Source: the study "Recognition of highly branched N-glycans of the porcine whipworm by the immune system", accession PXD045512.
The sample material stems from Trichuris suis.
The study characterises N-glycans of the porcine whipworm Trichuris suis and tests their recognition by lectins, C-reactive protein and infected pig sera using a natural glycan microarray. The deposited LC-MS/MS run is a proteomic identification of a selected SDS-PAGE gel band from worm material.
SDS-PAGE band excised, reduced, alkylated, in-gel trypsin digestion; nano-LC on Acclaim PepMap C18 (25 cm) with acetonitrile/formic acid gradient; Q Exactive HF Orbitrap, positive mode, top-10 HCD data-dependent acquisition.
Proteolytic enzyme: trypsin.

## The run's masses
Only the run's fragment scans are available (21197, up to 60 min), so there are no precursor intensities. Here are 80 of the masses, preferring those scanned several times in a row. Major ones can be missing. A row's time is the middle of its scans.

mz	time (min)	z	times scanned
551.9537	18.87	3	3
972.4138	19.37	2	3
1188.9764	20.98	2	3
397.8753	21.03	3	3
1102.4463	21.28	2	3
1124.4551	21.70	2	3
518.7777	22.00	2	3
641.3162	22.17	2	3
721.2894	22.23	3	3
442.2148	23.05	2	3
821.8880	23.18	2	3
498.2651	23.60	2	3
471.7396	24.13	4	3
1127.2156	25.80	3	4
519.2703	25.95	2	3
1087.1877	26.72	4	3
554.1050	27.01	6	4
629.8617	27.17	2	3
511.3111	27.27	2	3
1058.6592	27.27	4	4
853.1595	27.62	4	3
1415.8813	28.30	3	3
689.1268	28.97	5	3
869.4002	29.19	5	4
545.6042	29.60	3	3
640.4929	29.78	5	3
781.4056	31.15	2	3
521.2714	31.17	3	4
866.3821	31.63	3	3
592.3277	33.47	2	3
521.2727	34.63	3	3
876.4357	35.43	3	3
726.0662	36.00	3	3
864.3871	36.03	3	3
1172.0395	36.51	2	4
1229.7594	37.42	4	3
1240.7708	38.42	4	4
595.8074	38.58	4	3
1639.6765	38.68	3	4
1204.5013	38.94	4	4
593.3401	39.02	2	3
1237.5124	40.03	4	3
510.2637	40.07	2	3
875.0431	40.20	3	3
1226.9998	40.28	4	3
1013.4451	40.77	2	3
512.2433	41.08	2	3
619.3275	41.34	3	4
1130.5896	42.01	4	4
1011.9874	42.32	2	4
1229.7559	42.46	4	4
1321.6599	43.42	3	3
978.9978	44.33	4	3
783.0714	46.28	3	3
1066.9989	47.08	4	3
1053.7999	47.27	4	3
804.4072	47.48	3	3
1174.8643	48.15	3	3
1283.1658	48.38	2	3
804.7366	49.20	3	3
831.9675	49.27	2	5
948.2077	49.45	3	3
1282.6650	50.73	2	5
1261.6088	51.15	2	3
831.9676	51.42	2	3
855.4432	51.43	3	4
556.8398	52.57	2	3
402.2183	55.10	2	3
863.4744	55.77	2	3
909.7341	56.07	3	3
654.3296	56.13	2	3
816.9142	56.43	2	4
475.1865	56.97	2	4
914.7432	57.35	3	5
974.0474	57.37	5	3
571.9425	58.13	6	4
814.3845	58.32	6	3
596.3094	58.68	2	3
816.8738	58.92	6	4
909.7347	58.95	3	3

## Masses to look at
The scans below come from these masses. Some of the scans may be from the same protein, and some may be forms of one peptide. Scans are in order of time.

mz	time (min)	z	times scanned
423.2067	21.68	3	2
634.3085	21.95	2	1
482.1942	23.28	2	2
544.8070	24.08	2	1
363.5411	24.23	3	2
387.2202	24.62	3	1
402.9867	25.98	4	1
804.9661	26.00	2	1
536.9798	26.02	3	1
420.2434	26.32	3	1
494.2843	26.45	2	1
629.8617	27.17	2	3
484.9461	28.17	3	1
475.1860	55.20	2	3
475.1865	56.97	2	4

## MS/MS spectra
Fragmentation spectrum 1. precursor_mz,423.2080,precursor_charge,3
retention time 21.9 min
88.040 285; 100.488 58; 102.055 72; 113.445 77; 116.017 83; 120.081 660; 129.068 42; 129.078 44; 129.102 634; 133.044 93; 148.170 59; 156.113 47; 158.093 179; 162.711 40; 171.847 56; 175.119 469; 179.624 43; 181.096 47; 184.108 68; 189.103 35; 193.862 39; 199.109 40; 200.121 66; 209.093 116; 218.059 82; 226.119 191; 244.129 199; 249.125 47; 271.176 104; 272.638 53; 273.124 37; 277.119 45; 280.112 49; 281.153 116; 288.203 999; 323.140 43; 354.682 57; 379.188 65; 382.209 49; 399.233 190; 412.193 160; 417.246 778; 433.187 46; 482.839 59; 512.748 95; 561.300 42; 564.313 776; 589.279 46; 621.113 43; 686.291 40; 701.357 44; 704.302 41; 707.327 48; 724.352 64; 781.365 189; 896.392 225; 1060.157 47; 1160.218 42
Likeliest peptide: DKKDGC[Carbamidomethyl]FELR, probability 98%
Protein: Uncharacterized protein (M514_10152, A0A085N0C9)
Assignments: 88.04 -> a1, 102.06 -> immonium E, 120.08 -> immonium F, 133.04 -> immonium C(cam), 158.09 -> y1-NH3, 175.12 -> y1, 200.12 -> y3-H2O++, 218.06 -> internal GC[Carbamidomethyl], 226.12 -> b2-H2O, 244.13 -> b2, 249.13 -> internal FE-CO, 271.18 -> y2-NH3, 272.64 -> b5++, 277.12 -> internal FE, 288.20 -> y2, 399.23 -> y3-H2O, 417.25 -> y3, 512.75 -> y8++, 564.31 -> y4, 686.29 -> b6-H2O, 704.30 -> b6, 781.37 -> y6, 896.39 -> y7

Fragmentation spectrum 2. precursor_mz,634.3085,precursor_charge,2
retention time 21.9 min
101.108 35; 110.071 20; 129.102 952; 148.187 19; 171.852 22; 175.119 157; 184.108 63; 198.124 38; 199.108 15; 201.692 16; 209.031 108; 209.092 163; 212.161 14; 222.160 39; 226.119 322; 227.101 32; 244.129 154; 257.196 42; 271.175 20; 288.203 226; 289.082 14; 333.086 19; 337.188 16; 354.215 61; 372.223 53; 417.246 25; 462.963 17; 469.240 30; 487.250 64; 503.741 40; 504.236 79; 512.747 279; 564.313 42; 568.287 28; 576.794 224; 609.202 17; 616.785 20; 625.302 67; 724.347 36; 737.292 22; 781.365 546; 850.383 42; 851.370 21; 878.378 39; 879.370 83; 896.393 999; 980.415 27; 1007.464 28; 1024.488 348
Same neutral mass as scan 1, in a different charge state and at about the same time. Recurring here: that scan's b2, y1, y2, y3, y4, y6, y7 and y8++.
Likeliest peptide: DKKDGC[Carbamidomethyl]FELR, probability 99%
Protein: Uncharacterized protein (M514_10152, A0A085N0C9)
Assignments: 101.11 -> immonium K, 175.12 -> y1, 226.12 -> b2-H2O, 227.10 -> b2-NH3, 244.13 -> b2, 257.20 -> internal KK, 271.18 -> y2-NH3, 288.20 -> y2, 333.09 -> internal DGC[Carbamidomethyl], 354.22 -> b3-H2O, 372.22 -> b3, 417.25 -> y3, 469.24 -> b4-H2O, 487.25 -> b4, 503.74 -> y8-H2O++, 504.24 -> y8-NH3++, 512.75 -> y8++, 564.31 -> y4, 568.29 -> y9-NH3++, 576.79 -> y9++, 625.30 -> prec-H2O++, 724.35 -> y5, 781.37 -> y6, 851.37 -> b7, 878.38 -> y7-H2O, 879.37 -> y7-NH3, 896.39 -> y7, 980.42 -> b8, 1007.46 -> y8-NH3, 1024.49 -> y8

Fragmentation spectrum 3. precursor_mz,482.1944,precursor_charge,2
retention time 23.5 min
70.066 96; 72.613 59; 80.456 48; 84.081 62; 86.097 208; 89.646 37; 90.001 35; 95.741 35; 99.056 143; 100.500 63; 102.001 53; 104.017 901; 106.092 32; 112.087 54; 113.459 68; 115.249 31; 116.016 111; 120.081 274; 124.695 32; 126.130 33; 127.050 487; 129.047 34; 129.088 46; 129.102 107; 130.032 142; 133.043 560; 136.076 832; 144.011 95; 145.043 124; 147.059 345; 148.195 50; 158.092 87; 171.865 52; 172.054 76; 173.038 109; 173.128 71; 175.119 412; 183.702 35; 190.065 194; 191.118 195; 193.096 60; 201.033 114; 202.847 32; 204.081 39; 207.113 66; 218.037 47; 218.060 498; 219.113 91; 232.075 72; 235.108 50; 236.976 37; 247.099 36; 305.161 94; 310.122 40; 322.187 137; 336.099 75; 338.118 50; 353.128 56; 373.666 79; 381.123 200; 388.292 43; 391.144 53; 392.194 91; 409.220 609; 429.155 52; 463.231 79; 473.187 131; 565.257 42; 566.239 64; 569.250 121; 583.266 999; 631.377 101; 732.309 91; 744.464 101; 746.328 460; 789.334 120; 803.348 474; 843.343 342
Likeliest peptide: C[Carbamidomethyl]GYC[Propionamide]SFR, probability 90%
Protein: Uncharacterized protein (M514_10152, A0A085N0C9)
Assignments: 112.09 -> immonium R-NH3, 120.08 -> immonium F, 133.04 -> a1, 136.08 -> immonium Y, 158.09 -> y1-NH3, 175.12 -> y1, 190.07 -> a2, 207.11 -> internal SF-CO, 218.06 -> b2, 235.11 -> internal SF, 305.16 -> y2-NH3, 310.12 -> internal YC[Propionamide]-CO, 322.19 -> y2, 338.12 -> internal YC[Propionamide], 353.13 -> a3, 373.67 -> y5++, 381.12 -> b3, 392.19 -> y3-NH3, 409.22 -> y3, 473.19 -> prec-H2O++, 565.26 -> y4-H2O, 566.24 -> y4-NH3, 583.27 -> y4, 746.33 -> y5, 803.35 -> y6

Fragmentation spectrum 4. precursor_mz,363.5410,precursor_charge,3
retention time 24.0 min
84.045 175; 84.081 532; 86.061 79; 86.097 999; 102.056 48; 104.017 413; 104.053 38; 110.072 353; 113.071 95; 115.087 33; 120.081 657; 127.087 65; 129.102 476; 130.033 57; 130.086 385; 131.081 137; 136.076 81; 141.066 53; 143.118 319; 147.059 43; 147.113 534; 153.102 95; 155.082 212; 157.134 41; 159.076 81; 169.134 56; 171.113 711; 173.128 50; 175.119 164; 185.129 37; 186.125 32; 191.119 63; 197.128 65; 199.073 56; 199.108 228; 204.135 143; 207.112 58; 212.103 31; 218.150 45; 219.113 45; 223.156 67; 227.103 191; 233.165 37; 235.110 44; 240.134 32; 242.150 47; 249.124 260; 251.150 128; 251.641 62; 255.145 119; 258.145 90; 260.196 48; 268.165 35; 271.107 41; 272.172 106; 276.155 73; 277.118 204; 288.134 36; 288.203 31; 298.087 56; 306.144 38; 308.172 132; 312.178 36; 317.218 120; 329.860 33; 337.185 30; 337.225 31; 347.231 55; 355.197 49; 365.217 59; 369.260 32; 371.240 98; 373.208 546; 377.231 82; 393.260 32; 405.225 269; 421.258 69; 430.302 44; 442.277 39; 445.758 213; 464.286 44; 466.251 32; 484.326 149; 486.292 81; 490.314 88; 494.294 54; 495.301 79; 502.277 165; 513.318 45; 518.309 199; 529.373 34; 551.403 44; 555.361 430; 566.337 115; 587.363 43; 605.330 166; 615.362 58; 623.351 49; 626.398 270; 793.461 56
Likeliest peptide: TPPGIHIPEK, probability 99%
Protein: Uncharacterized protein (M514_10152, A0A085N0C9)
Assignments: 84.05 -> immonium E-H2O, 84.08 -> immonium K-NH3, 86.10 -> immonium L/I, 102.06 -> immonium E, 110.07 -> immonium H, 129.10 -> y1-H2O, 130.09 -> y1-NH3, 147.11 -> y1, 171.11 -> a2, 199.11 -> b2, 258.15 -> y2-H2O, 268.17 -> a3, 276.16 -> y2, 308.17 -> internal GIH, 312.18 -> y5++, 329.86 -> y9+++, 355.20 -> y3-H2O, 365.22 -> internal PPGI, 373.21 -> y3, 405.23 -> internal PGIH, 421.26 -> internal GIHI, 445.76 -> y8++, 486.29 -> y4, 502.28 -> internal PPGIH, 518.31 -> internal PGIHI, 615.36 -> internal PPGIHI, 623.35 -> y5, 793.46 -> y7

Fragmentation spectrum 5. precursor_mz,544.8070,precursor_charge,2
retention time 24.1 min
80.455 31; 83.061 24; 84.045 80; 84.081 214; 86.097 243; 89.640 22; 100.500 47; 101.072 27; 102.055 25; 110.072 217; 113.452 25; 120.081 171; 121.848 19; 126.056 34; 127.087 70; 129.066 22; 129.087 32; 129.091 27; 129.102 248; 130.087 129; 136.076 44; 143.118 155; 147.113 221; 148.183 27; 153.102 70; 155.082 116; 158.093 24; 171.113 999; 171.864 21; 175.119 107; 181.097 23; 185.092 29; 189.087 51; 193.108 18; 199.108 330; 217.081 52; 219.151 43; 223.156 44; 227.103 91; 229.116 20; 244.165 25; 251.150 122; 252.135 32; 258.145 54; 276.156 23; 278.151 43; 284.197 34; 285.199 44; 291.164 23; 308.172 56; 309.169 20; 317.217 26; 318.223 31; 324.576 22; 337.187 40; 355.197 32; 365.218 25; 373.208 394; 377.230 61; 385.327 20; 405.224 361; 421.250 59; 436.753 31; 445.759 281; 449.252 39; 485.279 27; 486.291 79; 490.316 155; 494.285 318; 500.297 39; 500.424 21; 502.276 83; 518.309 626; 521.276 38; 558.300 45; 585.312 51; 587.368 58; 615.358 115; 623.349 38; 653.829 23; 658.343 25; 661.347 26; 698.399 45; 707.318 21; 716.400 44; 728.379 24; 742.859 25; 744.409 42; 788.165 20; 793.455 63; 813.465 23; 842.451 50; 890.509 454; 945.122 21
Same neutral mass as scan 4, in a different charge state and at about the same time. Shared peaks include that scan's b2, y1, y2, y3, y4, y5, y7 and y8++.
Likeliest peptide: TPPGIHIPEK, probability 99%
Protein: Uncharacterized protein (M514_10152, A0A085N0C9)
Assignments: 84.05 -> immonium E-H2O, 84.08 -> immonium K-NH3, 86.10 -> immonium L/I, 102.06 -> immonium E, 110.07 -> immonium H, 127.09 -> internal PG-CO, 129.10 -> y1-H2O, 130.09 -> y1-NH3, 147.11 -> y1, 155.08 -> internal PG, 171.11 -> a2, 181.10 -> b2-H2O, 199.11 -> b2, 223.16 -> internal IH-CO, 227.10 -> internal PE, 251.15 -> internal IH, 252.14 -> internal PPG, 258.15 -> y2-H2O, 276.16 -> y2, 278.15 -> b3-H2O, 308.17 -> internal GIH, 355.20 -> y3-H2O, 365.22 -> internal PPGI, 373.21 -> y3, 405.22 -> internal PGIH, 436.75 -> y8-H2O++, 445.76 -> y8++, 485.28 -> y9-H2O++, 486.29 -> y4, 494.29 -> y9++, 502.28 -> internal PPGIH, 518.31 -> internal PGIHI, 585.31 -> b6-H2O, 615.36 -> internal PPGIHI, 623.35 -> y5, 698.40 -> b7-H2O, 793.46 -> y7, 813.47 -> b8, 890.51 -> y8

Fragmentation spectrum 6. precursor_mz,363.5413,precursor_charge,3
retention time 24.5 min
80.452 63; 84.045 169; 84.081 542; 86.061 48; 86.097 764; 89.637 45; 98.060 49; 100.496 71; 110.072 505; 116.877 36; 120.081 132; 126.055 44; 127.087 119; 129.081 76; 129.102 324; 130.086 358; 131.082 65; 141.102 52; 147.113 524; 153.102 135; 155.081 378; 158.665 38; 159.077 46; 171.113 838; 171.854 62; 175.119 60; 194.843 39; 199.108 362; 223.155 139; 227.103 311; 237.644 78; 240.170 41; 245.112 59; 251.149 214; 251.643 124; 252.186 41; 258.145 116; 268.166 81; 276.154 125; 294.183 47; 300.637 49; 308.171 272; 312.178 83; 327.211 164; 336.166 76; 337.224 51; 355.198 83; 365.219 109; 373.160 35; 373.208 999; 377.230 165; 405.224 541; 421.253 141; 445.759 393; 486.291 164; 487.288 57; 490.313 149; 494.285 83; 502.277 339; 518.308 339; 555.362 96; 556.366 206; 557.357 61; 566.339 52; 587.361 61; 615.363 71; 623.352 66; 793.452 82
The same precursor as scan 4. Recurring here: that scan's y1, y2, y3, y4, y5, y5++, y7 and y8++.
Likeliest peptide: TPPGIHIPEK, probability 99%
Protein: Uncharacterized protein (M514_10152, A0A085N0C9)
Assignments: 84.05 -> immonium E-H2O, 84.08 -> immonium K-NH3, 86.10 -> immonium L/I, 110.07 -> immonium H, 127.09 -> internal PG-CO, 129.10 -> y1-H2O, 130.09 -> y1-NH3, 147.11 -> y1, 155.08 -> internal PG, 171.11 -> a2, 199.11 -> b2, 223.16 -> internal IH-CO, 227.10 -> internal PE, 251.15 -> internal IH, 258.15 -> y2-H2O, 268.17 -> a3, 276.15 -> y2, 308.17 -> internal GIH, 312.18 -> y5++, 355.20 -> y3-H2O, 365.22 -> internal PPGI, 373.21 -> y3, 405.22 -> internal PGIH, 421.25 -> internal GIHI, 445.76 -> y8++, 486.29 -> y4, 494.29 -> y9++, 502.28 -> internal PPGIH, 518.31 -> internal PGIHI, 615.36 -> internal PPGIHI, 623.35 -> y5, 793.45 -> y7

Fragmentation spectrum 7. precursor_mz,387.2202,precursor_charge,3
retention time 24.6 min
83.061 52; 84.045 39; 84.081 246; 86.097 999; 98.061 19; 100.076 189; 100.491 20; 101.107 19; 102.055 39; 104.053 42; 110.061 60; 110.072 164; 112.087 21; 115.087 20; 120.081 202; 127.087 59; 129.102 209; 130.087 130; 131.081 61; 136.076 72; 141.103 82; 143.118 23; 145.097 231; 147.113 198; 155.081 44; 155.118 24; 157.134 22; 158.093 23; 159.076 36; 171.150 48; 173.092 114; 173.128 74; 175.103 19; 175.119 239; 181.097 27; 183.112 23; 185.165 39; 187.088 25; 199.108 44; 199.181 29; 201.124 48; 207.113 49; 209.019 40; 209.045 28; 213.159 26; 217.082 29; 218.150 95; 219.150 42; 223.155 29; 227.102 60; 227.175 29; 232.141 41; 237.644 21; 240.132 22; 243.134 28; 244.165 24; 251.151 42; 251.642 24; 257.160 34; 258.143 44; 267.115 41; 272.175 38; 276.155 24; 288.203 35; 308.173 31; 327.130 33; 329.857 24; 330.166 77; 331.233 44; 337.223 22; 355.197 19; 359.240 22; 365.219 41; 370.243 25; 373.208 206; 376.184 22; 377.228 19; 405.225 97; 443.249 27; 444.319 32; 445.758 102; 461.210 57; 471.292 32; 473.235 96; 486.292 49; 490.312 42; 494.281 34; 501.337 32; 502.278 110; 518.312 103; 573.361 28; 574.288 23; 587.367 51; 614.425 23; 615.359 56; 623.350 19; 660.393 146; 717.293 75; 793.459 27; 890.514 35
Against scan 6, the neutral mass is about 71.04 Da heavier. The peaks in common include scan 6's y1, y2, y3, y4, y5, y7, y8++ and y9++.
Likeliest peptide: ATPPGIHIPEK, probability 99%
Protein: Uncharacterized protein (M514_10152, A0A085N0C9)
Assignments: 84.05 -> immonium E-H2O, 84.08 -> immonium K-NH3, 86.10 -> immonium L/I, 101.11 -> immonium K, 102.06 -> immonium E, 110.07 -> immonium H, 129.10 -> y1-H2O, 130.09 -> y1-NH3, 145.10 -> a2, 147.11 -> y1, 155.08 -> b2-H2O, 173.09 -> b2, 258.14 -> y2-H2O, 276.16 -> y2, 308.17 -> internal GIH, 329.86 -> y9+++, 355.20 -> y3-H2O, 365.22 -> internal PPGI, 373.21 -> y3, 405.23 -> internal PGIH, 445.76 -> y8++, 486.29 -> y4, 494.28 -> y9++, 502.28 -> internal PPGIH, 518.31 -> internal PGIHI, 615.36 -> internal PPGIHI, 623.35 -> y5, 793.46 -> y7, 890.51 -> y8

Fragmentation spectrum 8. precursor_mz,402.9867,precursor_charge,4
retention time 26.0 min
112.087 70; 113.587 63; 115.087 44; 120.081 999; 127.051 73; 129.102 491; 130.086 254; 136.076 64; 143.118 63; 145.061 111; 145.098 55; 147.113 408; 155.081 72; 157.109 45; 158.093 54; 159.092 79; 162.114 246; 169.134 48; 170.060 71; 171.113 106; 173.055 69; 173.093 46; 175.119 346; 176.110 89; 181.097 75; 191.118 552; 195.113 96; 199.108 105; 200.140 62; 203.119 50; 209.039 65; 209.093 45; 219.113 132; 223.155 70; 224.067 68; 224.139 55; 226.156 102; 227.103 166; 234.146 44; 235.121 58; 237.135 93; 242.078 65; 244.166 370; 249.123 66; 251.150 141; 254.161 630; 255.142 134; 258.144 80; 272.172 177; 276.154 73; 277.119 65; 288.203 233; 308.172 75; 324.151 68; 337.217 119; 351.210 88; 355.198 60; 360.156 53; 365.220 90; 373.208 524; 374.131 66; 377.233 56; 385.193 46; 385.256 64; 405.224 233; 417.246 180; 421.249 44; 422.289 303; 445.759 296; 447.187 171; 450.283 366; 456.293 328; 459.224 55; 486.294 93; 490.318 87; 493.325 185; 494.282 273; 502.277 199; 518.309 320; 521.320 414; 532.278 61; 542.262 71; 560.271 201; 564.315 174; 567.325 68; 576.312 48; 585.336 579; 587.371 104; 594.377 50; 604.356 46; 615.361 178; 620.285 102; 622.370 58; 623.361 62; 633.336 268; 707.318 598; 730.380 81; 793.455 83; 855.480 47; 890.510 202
Relative to scan 7, the neutral mass is about 449.28 Da heavier. The peaks in common include that scan's y2, y3, y4, y5, y7, y8, y8++ and y9++. Shifted by that mass: that scan's b2 to 622.37 (b6 here).
Likeliest peptide: RPPVATPPGIHIPEK, probability 99%
Protein: Uncharacterized protein (M514_10152, A0A085N0C9)
Assignments: 112.09 -> immonium R-NH3, 129.10 -> y1-H2O, 130.09 -> y1-NH3, 147.11 -> y1, 176.11 -> b3++, 237.14 -> b2-NH3, 254.16 -> b2, 258.14 -> y2-H2O, 276.15 -> y2, 308.17 -> internal GIH, 351.21 -> b3, 355.20 -> y3-H2O, 365.22 -> internal PPVA, 373.21 -> y3, 405.22 -> internal PGIH, 422.29 -> a4, 445.76 -> y8++, 450.28 -> b4, 486.29 -> y4, 493.33 -> a5, 494.28 -> y9++, 502.28 -> internal PPGIH, 518.31 -> internal PGIHI, 521.32 -> b5, 594.38 -> a6, 604.36 -> b6-H2O, 615.36 -> internal PPGIHI, 622.37 -> b6, 623.36 -> y5, 793.46 -> y7, 855.48 -> b9-H2O, 890.51 -> y8

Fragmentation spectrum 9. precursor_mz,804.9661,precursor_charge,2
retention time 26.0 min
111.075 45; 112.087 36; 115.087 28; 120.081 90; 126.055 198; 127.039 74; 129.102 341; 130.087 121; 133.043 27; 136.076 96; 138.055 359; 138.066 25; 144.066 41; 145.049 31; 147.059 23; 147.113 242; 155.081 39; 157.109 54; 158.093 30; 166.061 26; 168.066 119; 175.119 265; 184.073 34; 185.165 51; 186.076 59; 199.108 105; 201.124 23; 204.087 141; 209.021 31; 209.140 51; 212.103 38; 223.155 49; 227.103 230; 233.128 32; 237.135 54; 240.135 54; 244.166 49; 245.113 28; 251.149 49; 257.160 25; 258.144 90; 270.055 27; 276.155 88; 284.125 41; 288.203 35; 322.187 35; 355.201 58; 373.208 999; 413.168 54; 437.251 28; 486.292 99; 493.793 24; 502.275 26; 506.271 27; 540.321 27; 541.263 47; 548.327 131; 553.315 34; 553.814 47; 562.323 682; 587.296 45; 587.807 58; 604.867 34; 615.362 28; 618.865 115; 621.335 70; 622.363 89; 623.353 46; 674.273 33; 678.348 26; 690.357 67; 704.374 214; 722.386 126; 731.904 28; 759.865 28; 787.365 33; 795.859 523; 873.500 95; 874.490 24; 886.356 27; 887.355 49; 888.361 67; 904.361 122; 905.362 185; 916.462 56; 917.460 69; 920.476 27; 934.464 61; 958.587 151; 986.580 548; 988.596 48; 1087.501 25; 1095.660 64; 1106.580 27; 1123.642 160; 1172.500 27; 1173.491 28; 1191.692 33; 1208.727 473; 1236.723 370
The same neutral mass as scan 8, at another charge and at about the same time. The peaks in common include that scan's b6, y1, y2, y3, y4 and y5.
Likeliest peptide: RPPVATPPGIHIPEK, probability 99%
Protein: Uncharacterized protein (M514_10152, A0A085N0C9)
Assignments: 112.09 -> immonium R-NH3, 129.10 -> y1-H2O, 130.09 -> y1-NH3, 147.11 -> y1, 237.14 -> b2-NH3, 258.14 -> y2-H2O, 276.16 -> y2, 355.20 -> y3-H2O, 373.21 -> y3, 437.25 -> b9++, 486.29 -> y4, 493.79 -> b10++, 502.28 -> internal PPGIH, 553.32 -> b11-H2O++, 553.81 -> b11-NH3++, 562.32 -> b11++, 615.36 -> internal PPGIHI, 618.87 -> b12++, 622.36 -> b6, 623.35 -> y5, 873.50 -> b9, 958.59 -> a10, 986.58 -> b10, 1123.64 -> b11, 1208.73 -> a12, 1236.72 -> b12

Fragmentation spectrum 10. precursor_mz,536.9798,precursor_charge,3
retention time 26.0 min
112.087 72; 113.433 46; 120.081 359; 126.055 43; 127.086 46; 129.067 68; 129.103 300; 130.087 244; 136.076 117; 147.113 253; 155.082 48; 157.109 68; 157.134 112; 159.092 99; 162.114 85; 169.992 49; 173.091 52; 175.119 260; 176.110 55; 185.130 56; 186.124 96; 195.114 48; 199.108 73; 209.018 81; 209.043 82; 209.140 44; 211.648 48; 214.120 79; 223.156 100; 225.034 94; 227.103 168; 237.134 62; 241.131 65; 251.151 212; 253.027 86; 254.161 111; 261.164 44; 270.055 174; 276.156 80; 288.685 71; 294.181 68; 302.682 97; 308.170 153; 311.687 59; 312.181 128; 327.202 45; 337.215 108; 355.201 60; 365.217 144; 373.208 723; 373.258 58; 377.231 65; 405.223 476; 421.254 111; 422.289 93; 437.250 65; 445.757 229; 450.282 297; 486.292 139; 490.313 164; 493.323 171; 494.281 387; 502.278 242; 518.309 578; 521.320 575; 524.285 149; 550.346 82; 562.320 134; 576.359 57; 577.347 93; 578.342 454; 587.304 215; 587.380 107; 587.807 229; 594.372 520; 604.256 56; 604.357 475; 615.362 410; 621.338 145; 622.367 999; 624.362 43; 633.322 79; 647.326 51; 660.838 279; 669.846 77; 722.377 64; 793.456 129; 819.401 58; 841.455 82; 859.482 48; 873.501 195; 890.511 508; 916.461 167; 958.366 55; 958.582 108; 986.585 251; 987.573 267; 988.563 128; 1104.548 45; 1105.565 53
Same neutral mass as scan 9, in a different charge state and at about the same time. Recurring here: that scan's b9, b9++, b10, b11++, y1, y2, y3 and y4.
Likeliest peptide: RPPVATPPGIHIPEK, probability 99%
Protein: Uncharacterized protein (M514_10152, A0A085N0C9)
Assignments: 112.09 -> immonium R-NH3, 127.09 -> internal PG-CO, 129.10 -> y1-H2O, 130.09 -> y1-NH3, 147.11 -> y1, 155.08 -> internal PG, 173.09 -> internal AT, 176.11 -> b3++, 195.11 -> internal PP, 199.11 -> internal TP, 223.16 -> internal IH-CO, 227.10 -> internal PE, 237.13 -> b2-NH3, 251.15 -> internal IH, 254.16 -> b2, 261.16 -> b5++, 276.16 -> y2, 294.18 -> internal PPV, 302.68 -> b6-H2O++, 308.17 -> internal GIH, 311.69 -> b6++, 312.18 -> y5++, 355.20 -> y3-H2O, 365.22 -> internal PPVA, 373.21 -> y3, 405.22 -> internal PGIH, 421.25 -> internal GIHI, 422.29 -> a4, 437.25 -> b9++, 445.76 -> y8++, 450.28 -> b4, 486.29 -> y4, 493.32 -> a5, 494.28 -> y9++, 502.28 -> internal PPGIH, 518.31 -> internal PGIHI, 521.32 -> b5, 562.32 -> b11++, 594.37 -> a6, 604.36 -> b6-H2O, 615.36 -> internal PPGIHI, 622.37 -> b6, 793.46 -> y7, 873.50 -> b9, 890.51 -> y8, 958.58 -> a10, 986.59 -> b10, 987.57 -> y9

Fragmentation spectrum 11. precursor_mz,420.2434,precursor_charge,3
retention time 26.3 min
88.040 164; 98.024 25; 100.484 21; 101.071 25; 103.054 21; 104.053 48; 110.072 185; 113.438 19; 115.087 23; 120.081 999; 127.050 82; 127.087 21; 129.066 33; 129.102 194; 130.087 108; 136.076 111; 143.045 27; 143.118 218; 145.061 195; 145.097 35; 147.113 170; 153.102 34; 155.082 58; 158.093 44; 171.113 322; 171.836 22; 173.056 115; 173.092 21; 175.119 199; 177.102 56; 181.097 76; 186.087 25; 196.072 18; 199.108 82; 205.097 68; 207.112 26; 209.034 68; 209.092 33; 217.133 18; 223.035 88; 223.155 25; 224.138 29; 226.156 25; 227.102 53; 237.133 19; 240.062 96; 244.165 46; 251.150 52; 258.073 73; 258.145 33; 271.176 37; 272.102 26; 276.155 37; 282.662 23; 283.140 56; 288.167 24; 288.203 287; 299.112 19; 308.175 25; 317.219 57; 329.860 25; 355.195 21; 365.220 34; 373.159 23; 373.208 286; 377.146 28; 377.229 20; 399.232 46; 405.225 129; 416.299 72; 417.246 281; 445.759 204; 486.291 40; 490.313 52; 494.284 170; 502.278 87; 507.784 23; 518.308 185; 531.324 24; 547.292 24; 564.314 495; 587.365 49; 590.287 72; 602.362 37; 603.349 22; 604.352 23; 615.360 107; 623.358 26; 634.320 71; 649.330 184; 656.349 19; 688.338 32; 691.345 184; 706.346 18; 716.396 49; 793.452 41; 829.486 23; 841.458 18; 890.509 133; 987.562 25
Relative to scan 7, this peptide measures about 99.07 Da heavier. Shared peaks include scan 7's y2, y3, y4, y7, y8, y8++, y9++ and y9+++.
Likeliest peptide: VATPPGIHIPEK, probability 99%
Protein: Uncharacterized protein (M514_10152, A0A085N0C9)
Assignments: 110.07 -> immonium H, 129.10 -> y1-H2O, 130.09 -> y1-NH3, 143.12 -> a2, 147.11 -> y1, 153.10 -> b2-H2O, 171.11 -> b2, 244.17 -> a3, 258.15 -> y2-H2O, 276.16 -> y2, 329.86 -> y9+++, 355.20 -> y3-H2O, 365.22 -> internal PPGI, 373.21 -> y3, 405.23 -> internal PGIH, 445.76 -> y8++, 486.29 -> y4, 494.28 -> y9++, 502.28 -> internal PPGIH, 518.31 -> internal PGIHI, 615.36 -> internal PPGIHI, 793.45 -> y7, 890.51 -> y8, 987.56 -> y9

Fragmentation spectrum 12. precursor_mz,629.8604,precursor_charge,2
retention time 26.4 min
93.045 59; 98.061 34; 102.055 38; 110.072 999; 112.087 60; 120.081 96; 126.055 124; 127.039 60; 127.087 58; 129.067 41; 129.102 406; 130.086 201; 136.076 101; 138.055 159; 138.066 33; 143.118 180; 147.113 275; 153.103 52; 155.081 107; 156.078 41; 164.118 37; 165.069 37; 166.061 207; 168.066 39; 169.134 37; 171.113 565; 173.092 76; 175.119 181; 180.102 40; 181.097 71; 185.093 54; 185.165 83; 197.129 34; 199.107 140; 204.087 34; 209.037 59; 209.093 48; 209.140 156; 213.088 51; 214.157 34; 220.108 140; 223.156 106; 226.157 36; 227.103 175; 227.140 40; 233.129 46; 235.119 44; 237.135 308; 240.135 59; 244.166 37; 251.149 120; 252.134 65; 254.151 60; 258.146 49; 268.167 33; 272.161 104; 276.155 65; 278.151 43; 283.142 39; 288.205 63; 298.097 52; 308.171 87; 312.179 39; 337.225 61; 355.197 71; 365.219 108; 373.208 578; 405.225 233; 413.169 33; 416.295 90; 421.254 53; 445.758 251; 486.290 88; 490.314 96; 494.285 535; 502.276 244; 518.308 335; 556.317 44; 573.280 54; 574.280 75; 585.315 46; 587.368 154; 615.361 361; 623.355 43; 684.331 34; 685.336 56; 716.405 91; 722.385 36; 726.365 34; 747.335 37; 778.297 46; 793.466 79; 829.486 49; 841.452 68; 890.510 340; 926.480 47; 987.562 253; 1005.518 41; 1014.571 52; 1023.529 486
Same neutral mass as scan 11, at another charge and at about the same time. Shared peaks include that scan's y1, y2, y3, y4, y8, y8++, y9 and y9++.
Likeliest peptide: VATPPGIHIPEK, probability 99%
Protein: Uncharacterized protein (M514_10152, A0A085N0C9)
Assignments: 102.06 -> immonium E, 110.07 -> immonium H, 129.10 -> y1-H2O, 130.09 -> y1-NH3, 143.12 -> a2, 147.11 -> y1, 153.10 -> b2-H2O, 171.11 -> b2, 244.17 -> a3, 252.13 -> internal PPG, 254.15 -> b3-H2O, 258.15 -> y2-H2O, 268.17 -> internal PGI, 272.16 -> b3, 276.16 -> y2, 308.17 -> internal GIH, 355.20 -> y3-H2O, 365.22 -> internal PPGI, 373.21 -> y3, 405.23 -> internal PGIH, 421.25 -> internal GIHI, 445.76 -> y8++, 486.29 -> y4, 494.29 -> y9++, 502.28 -> internal PPGIH, 518.31 -> internal PGIHI, 615.36 -> internal PPGIHI, 623.36 -> y5, 890.51 -> y8, 987.56 -> y9

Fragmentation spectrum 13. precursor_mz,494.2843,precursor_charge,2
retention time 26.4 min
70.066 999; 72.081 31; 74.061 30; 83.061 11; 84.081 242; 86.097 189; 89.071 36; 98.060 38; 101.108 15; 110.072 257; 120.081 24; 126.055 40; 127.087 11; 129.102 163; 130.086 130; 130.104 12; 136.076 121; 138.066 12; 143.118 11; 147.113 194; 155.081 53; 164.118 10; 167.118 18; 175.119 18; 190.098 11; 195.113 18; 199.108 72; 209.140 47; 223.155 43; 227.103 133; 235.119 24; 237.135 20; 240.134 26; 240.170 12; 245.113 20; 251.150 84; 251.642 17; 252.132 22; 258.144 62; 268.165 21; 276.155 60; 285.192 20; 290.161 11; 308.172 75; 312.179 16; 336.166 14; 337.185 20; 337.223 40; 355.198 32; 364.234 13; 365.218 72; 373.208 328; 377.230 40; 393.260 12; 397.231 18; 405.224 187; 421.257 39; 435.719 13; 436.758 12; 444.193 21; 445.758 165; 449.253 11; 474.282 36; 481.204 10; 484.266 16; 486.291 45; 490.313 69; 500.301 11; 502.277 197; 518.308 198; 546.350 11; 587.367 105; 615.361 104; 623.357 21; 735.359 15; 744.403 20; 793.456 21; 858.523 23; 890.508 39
Against scan 5, this peptide measures about 101.05 Da lighter. Shared peaks include scan 5's y1, y2, y3, y4, y5, y7, y8 and y8++.
Likeliest peptide: PPGIHIPEK, probability 99%
Protein: Uncharacterized protein (M514_10152, A0A085N0C9)
Assignments: 70.07 -> immonium P, 84.08 -> immonium K-NH3, 86.10 -> immonium L/I, 101.11 -> immonium K, 110.07 -> immonium H, 127.09 -> internal PG-CO, 129.10 -> y1-H2O, 130.09 -> y1-NH3, 130.10 -> y1-H2O M+1, 147.11 -> y1, 155.08 -> internal PG, 167.12 -> a2, 195.11 -> b2, 199.11 -> internal PE-CO, 223.16 -> internal IH-CO, 227.10 -> internal PE, 251.15 -> internal IH, 251.64 -> b5++, 252.13 -> b3, 258.14 -> y2-H2O, 268.17 -> internal PGI, 276.16 -> y2, 308.17 -> internal GIH, 312.18 -> y5++, 337.22 -> a4, 355.20 -> y3-H2O, 364.23 -> internal IHI, 365.22 -> b4, 373.21 -> y3, 397.23 -> y7++, 405.22 -> internal PGIH, 421.26 -> internal GIHI, 445.76 -> y8++, 474.28 -> a5, 484.27 -> b5-H2O, 486.29 -> y4, 502.28 -> b5, 518.31 -> internal PGIHI, 587.37 -> a6, 615.36 -> b6, 623.36 -> y5, 793.46 -> y7, 890.51 -> y8

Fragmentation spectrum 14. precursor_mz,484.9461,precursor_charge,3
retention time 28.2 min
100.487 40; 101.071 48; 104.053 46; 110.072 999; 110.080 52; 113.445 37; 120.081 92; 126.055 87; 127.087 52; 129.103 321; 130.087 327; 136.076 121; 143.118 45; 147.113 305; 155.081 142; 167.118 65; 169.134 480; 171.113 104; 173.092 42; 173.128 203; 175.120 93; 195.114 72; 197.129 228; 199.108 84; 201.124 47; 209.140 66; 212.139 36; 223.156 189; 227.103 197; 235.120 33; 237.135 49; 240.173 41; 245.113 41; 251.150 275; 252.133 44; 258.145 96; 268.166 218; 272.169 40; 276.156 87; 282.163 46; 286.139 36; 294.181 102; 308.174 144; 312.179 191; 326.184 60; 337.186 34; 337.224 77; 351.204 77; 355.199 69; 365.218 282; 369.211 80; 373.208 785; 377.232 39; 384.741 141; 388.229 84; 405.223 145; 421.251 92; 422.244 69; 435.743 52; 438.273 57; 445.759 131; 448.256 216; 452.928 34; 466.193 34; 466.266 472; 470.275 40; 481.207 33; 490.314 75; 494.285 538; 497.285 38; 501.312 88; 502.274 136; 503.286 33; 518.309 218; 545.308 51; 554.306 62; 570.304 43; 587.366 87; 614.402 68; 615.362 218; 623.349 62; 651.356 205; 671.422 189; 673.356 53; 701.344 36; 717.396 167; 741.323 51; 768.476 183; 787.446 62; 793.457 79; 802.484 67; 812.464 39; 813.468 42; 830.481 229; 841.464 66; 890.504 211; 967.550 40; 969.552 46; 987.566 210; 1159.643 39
Compared with scan 10, this peptide measures about 156.10 Da lighter. Shared peaks include scan 10's y2, y3, y5++, y7, y8, y8++, y9 and y9++. Moved by the same mass: scan 10's b4 to 294.18 (b3 here), b5 to 365.22 (b4 here), b6 to 466.27 (b5 here), b9 to 717.40 (b8 here), b10 to 830.48 (b9 here).
Likeliest peptide: PPVATPPGIHIPEK, probability 99%
Protein: Uncharacterized protein (M514_10152, A0A085N0C9)
Assignments: 110.07 -> immonium H, 127.09 -> internal PG-CO, 129.10 -> y1-H2O, 130.09 -> y1-NH3, 143.12 -> internal VA-CO, 147.11 -> y1, 155.08 -> internal PG, 167.12 -> a2, 169.13 -> internal PV-CO, 171.11 -> internal VA, 173.09 -> internal AT, 195.11 -> b2, 197.13 -> internal PV, 199.11 -> internal TP, 223.16 -> internal IH-CO, 227.10 -> internal PE, 251.15 -> internal IH, 252.13 -> internal PPG, 258.15 -> y2-H2O, 268.17 -> internal PVA, 276.16 -> y2, 294.18 -> b3, 308.17 -> internal GIH, 312.18 -> y5++, 337.22 -> a4, 355.20 -> y3-H2O, 365.22 -> b4, 369.21 -> internal PVAT, 373.21 -> y3, 388.23 -> y7-H2O++, 405.22 -> internal PGIH, 438.27 -> a5, 445.76 -> y8++, 448.26 -> b5-H2O, 466.27 -> b5, 494.29 -> y9++, 502.27 -> internal PPGIH, 518.31 -> internal PGIHI, 545.31 -> b6-H2O, 615.36 -> internal PPGIHI, 623.35 -> y5, 717.40 -> b8, 793.46 -> y7, 802.48 -> a9, 812.46 -> b9-H2O, 830.48 -> b9, 890.50 -> y8, 969.55 -> y9-H2O, 987.57 -> y9, 1159.64 -> y11

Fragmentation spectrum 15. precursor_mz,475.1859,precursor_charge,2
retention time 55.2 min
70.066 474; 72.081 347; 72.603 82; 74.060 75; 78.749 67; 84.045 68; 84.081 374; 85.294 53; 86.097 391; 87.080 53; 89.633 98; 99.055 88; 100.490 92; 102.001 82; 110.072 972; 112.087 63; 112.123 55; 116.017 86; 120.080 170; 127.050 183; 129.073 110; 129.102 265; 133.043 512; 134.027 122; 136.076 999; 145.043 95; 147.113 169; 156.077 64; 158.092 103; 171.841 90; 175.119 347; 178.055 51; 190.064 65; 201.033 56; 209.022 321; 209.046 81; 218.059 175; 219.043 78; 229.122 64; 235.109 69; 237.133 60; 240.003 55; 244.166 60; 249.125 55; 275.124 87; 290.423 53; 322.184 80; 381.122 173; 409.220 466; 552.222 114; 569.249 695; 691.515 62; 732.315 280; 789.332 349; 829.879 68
Relative to scan 3, this peptide measures about 14.02 Da lighter. The peaks in common include that scan's b2, b3, y1, y2 and y3. Shifted by that mass: that scan's y4 to 569.25, y5 to 732.32, y6 to 789.33.
Likeliest peptide: C[Carbamidomethyl]GYC[Carbamidomethyl]SFR, probability 99%
Protein: Uncharacterized protein (M514_10152, A0A085N0C9)
Assignments: 112.09 -> immonium R-NH3, 120.08 -> immonium F, 133.04 -> a1, 136.08 -> immonium Y, 158.09 -> y1-NH3, 175.12 -> y1, 190.06 -> a2, 218.06 -> b2, 235.11 -> internal SF, 322.18 -> y2, 381.12 -> b3, 409.22 -> y3, 552.22 -> y4-NH3, 569.25 -> y4, 732.32 -> y5, 789.33 -> y6

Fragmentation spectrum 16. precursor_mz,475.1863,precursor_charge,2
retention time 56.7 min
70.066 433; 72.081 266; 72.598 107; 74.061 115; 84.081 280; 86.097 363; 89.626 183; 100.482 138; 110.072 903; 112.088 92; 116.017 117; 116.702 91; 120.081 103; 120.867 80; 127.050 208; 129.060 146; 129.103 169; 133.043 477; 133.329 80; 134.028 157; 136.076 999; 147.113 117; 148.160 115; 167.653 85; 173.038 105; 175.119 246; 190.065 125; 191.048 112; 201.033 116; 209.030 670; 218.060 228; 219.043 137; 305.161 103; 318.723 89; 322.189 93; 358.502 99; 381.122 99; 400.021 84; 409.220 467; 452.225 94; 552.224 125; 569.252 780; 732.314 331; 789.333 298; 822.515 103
Same precursor as scan 15, but 2 min later. The peaks in common include scan 15's b2, b3, y1, y2, y3, y4, y5 and y6.
Likeliest peptide: C[Carbamidomethyl]GYC[Carbamidomethyl]SFR, probability 99%
Protein: Uncharacterized protein (M514_10152, A0A085N0C9)
Assignments: 112.09 -> immonium R-NH3, 120.08 -> immonium F, 133.04 -> a1, 136.08 -> immonium Y, 175.12 -> y1, 190.07 -> a2, 218.06 -> b2, 305.16 -> y2-NH3, 322.19 -> y2, 381.12 -> b3, 409.22 -> y3, 552.22 -> y4-NH3, 569.25 -> y4, 732.31 -> y5, 789.33 -> y6

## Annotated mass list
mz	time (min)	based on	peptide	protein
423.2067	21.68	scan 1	DKKDGC[Carbamidomethyl]FELR	Uncharacterized protein (A0A085N0C9)
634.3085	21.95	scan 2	DKKDGC[Carbamidomethyl]FELR	Uncharacterized protein (A0A085N0C9)
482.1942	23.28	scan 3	C[Carbamidomethyl]GYC[Propionamide]SFR	Uncharacterized protein (A0A085N0C9)
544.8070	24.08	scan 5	TPPGIHIPEK	Uncharacterized protein (A0A085N0C9)
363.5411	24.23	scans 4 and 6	TPPGIHIPEK	Uncharacterized protein (A0A085N0C9)
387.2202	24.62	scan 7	ATPPGIHIPEK	Uncharacterized protein (A0A085N0C9)
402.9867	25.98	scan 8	RPPVATPPGIHIPEK	Uncharacterized protein (A0A085N0C9)
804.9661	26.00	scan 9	RPPVATPPGIHIPEK	Uncharacterized protein (A0A085N0C9)
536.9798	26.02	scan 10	RPPVATPPGIHIPEK	Uncharacterized protein (A0A085N0C9)
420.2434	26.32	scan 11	VATPPGIHIPEK	Uncharacterized protein (A0A085N0C9)
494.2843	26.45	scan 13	PPGIHIPEK	Uncharacterized protein (A0A085N0C9)
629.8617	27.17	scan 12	VATPPGIHIPEK	Uncharacterized protein (A0A085N0C9)
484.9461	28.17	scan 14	PPVATPPGIHIPEK	Uncharacterized protein (A0A085N0C9)
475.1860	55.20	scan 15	C[Carbamidomethyl]GYC[Carbamidomethyl]SFR	Uncharacterized protein (A0A085N0C9)
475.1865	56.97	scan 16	C[Carbamidomethyl]GYC[Carbamidomethyl]SFR	Uncharacterized protein (A0A085N0C9)

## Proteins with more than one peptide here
- Scans 1, 2, 3, 4, 5, 6, 7, 8, 9, 10, 11, 12, 13, 14, 15 and 16: 8 peptides of Uncharacterized protein (M514_10152, A0A085N0C9). These scans cover residues 231-252 and 259-268 of its 408 residues.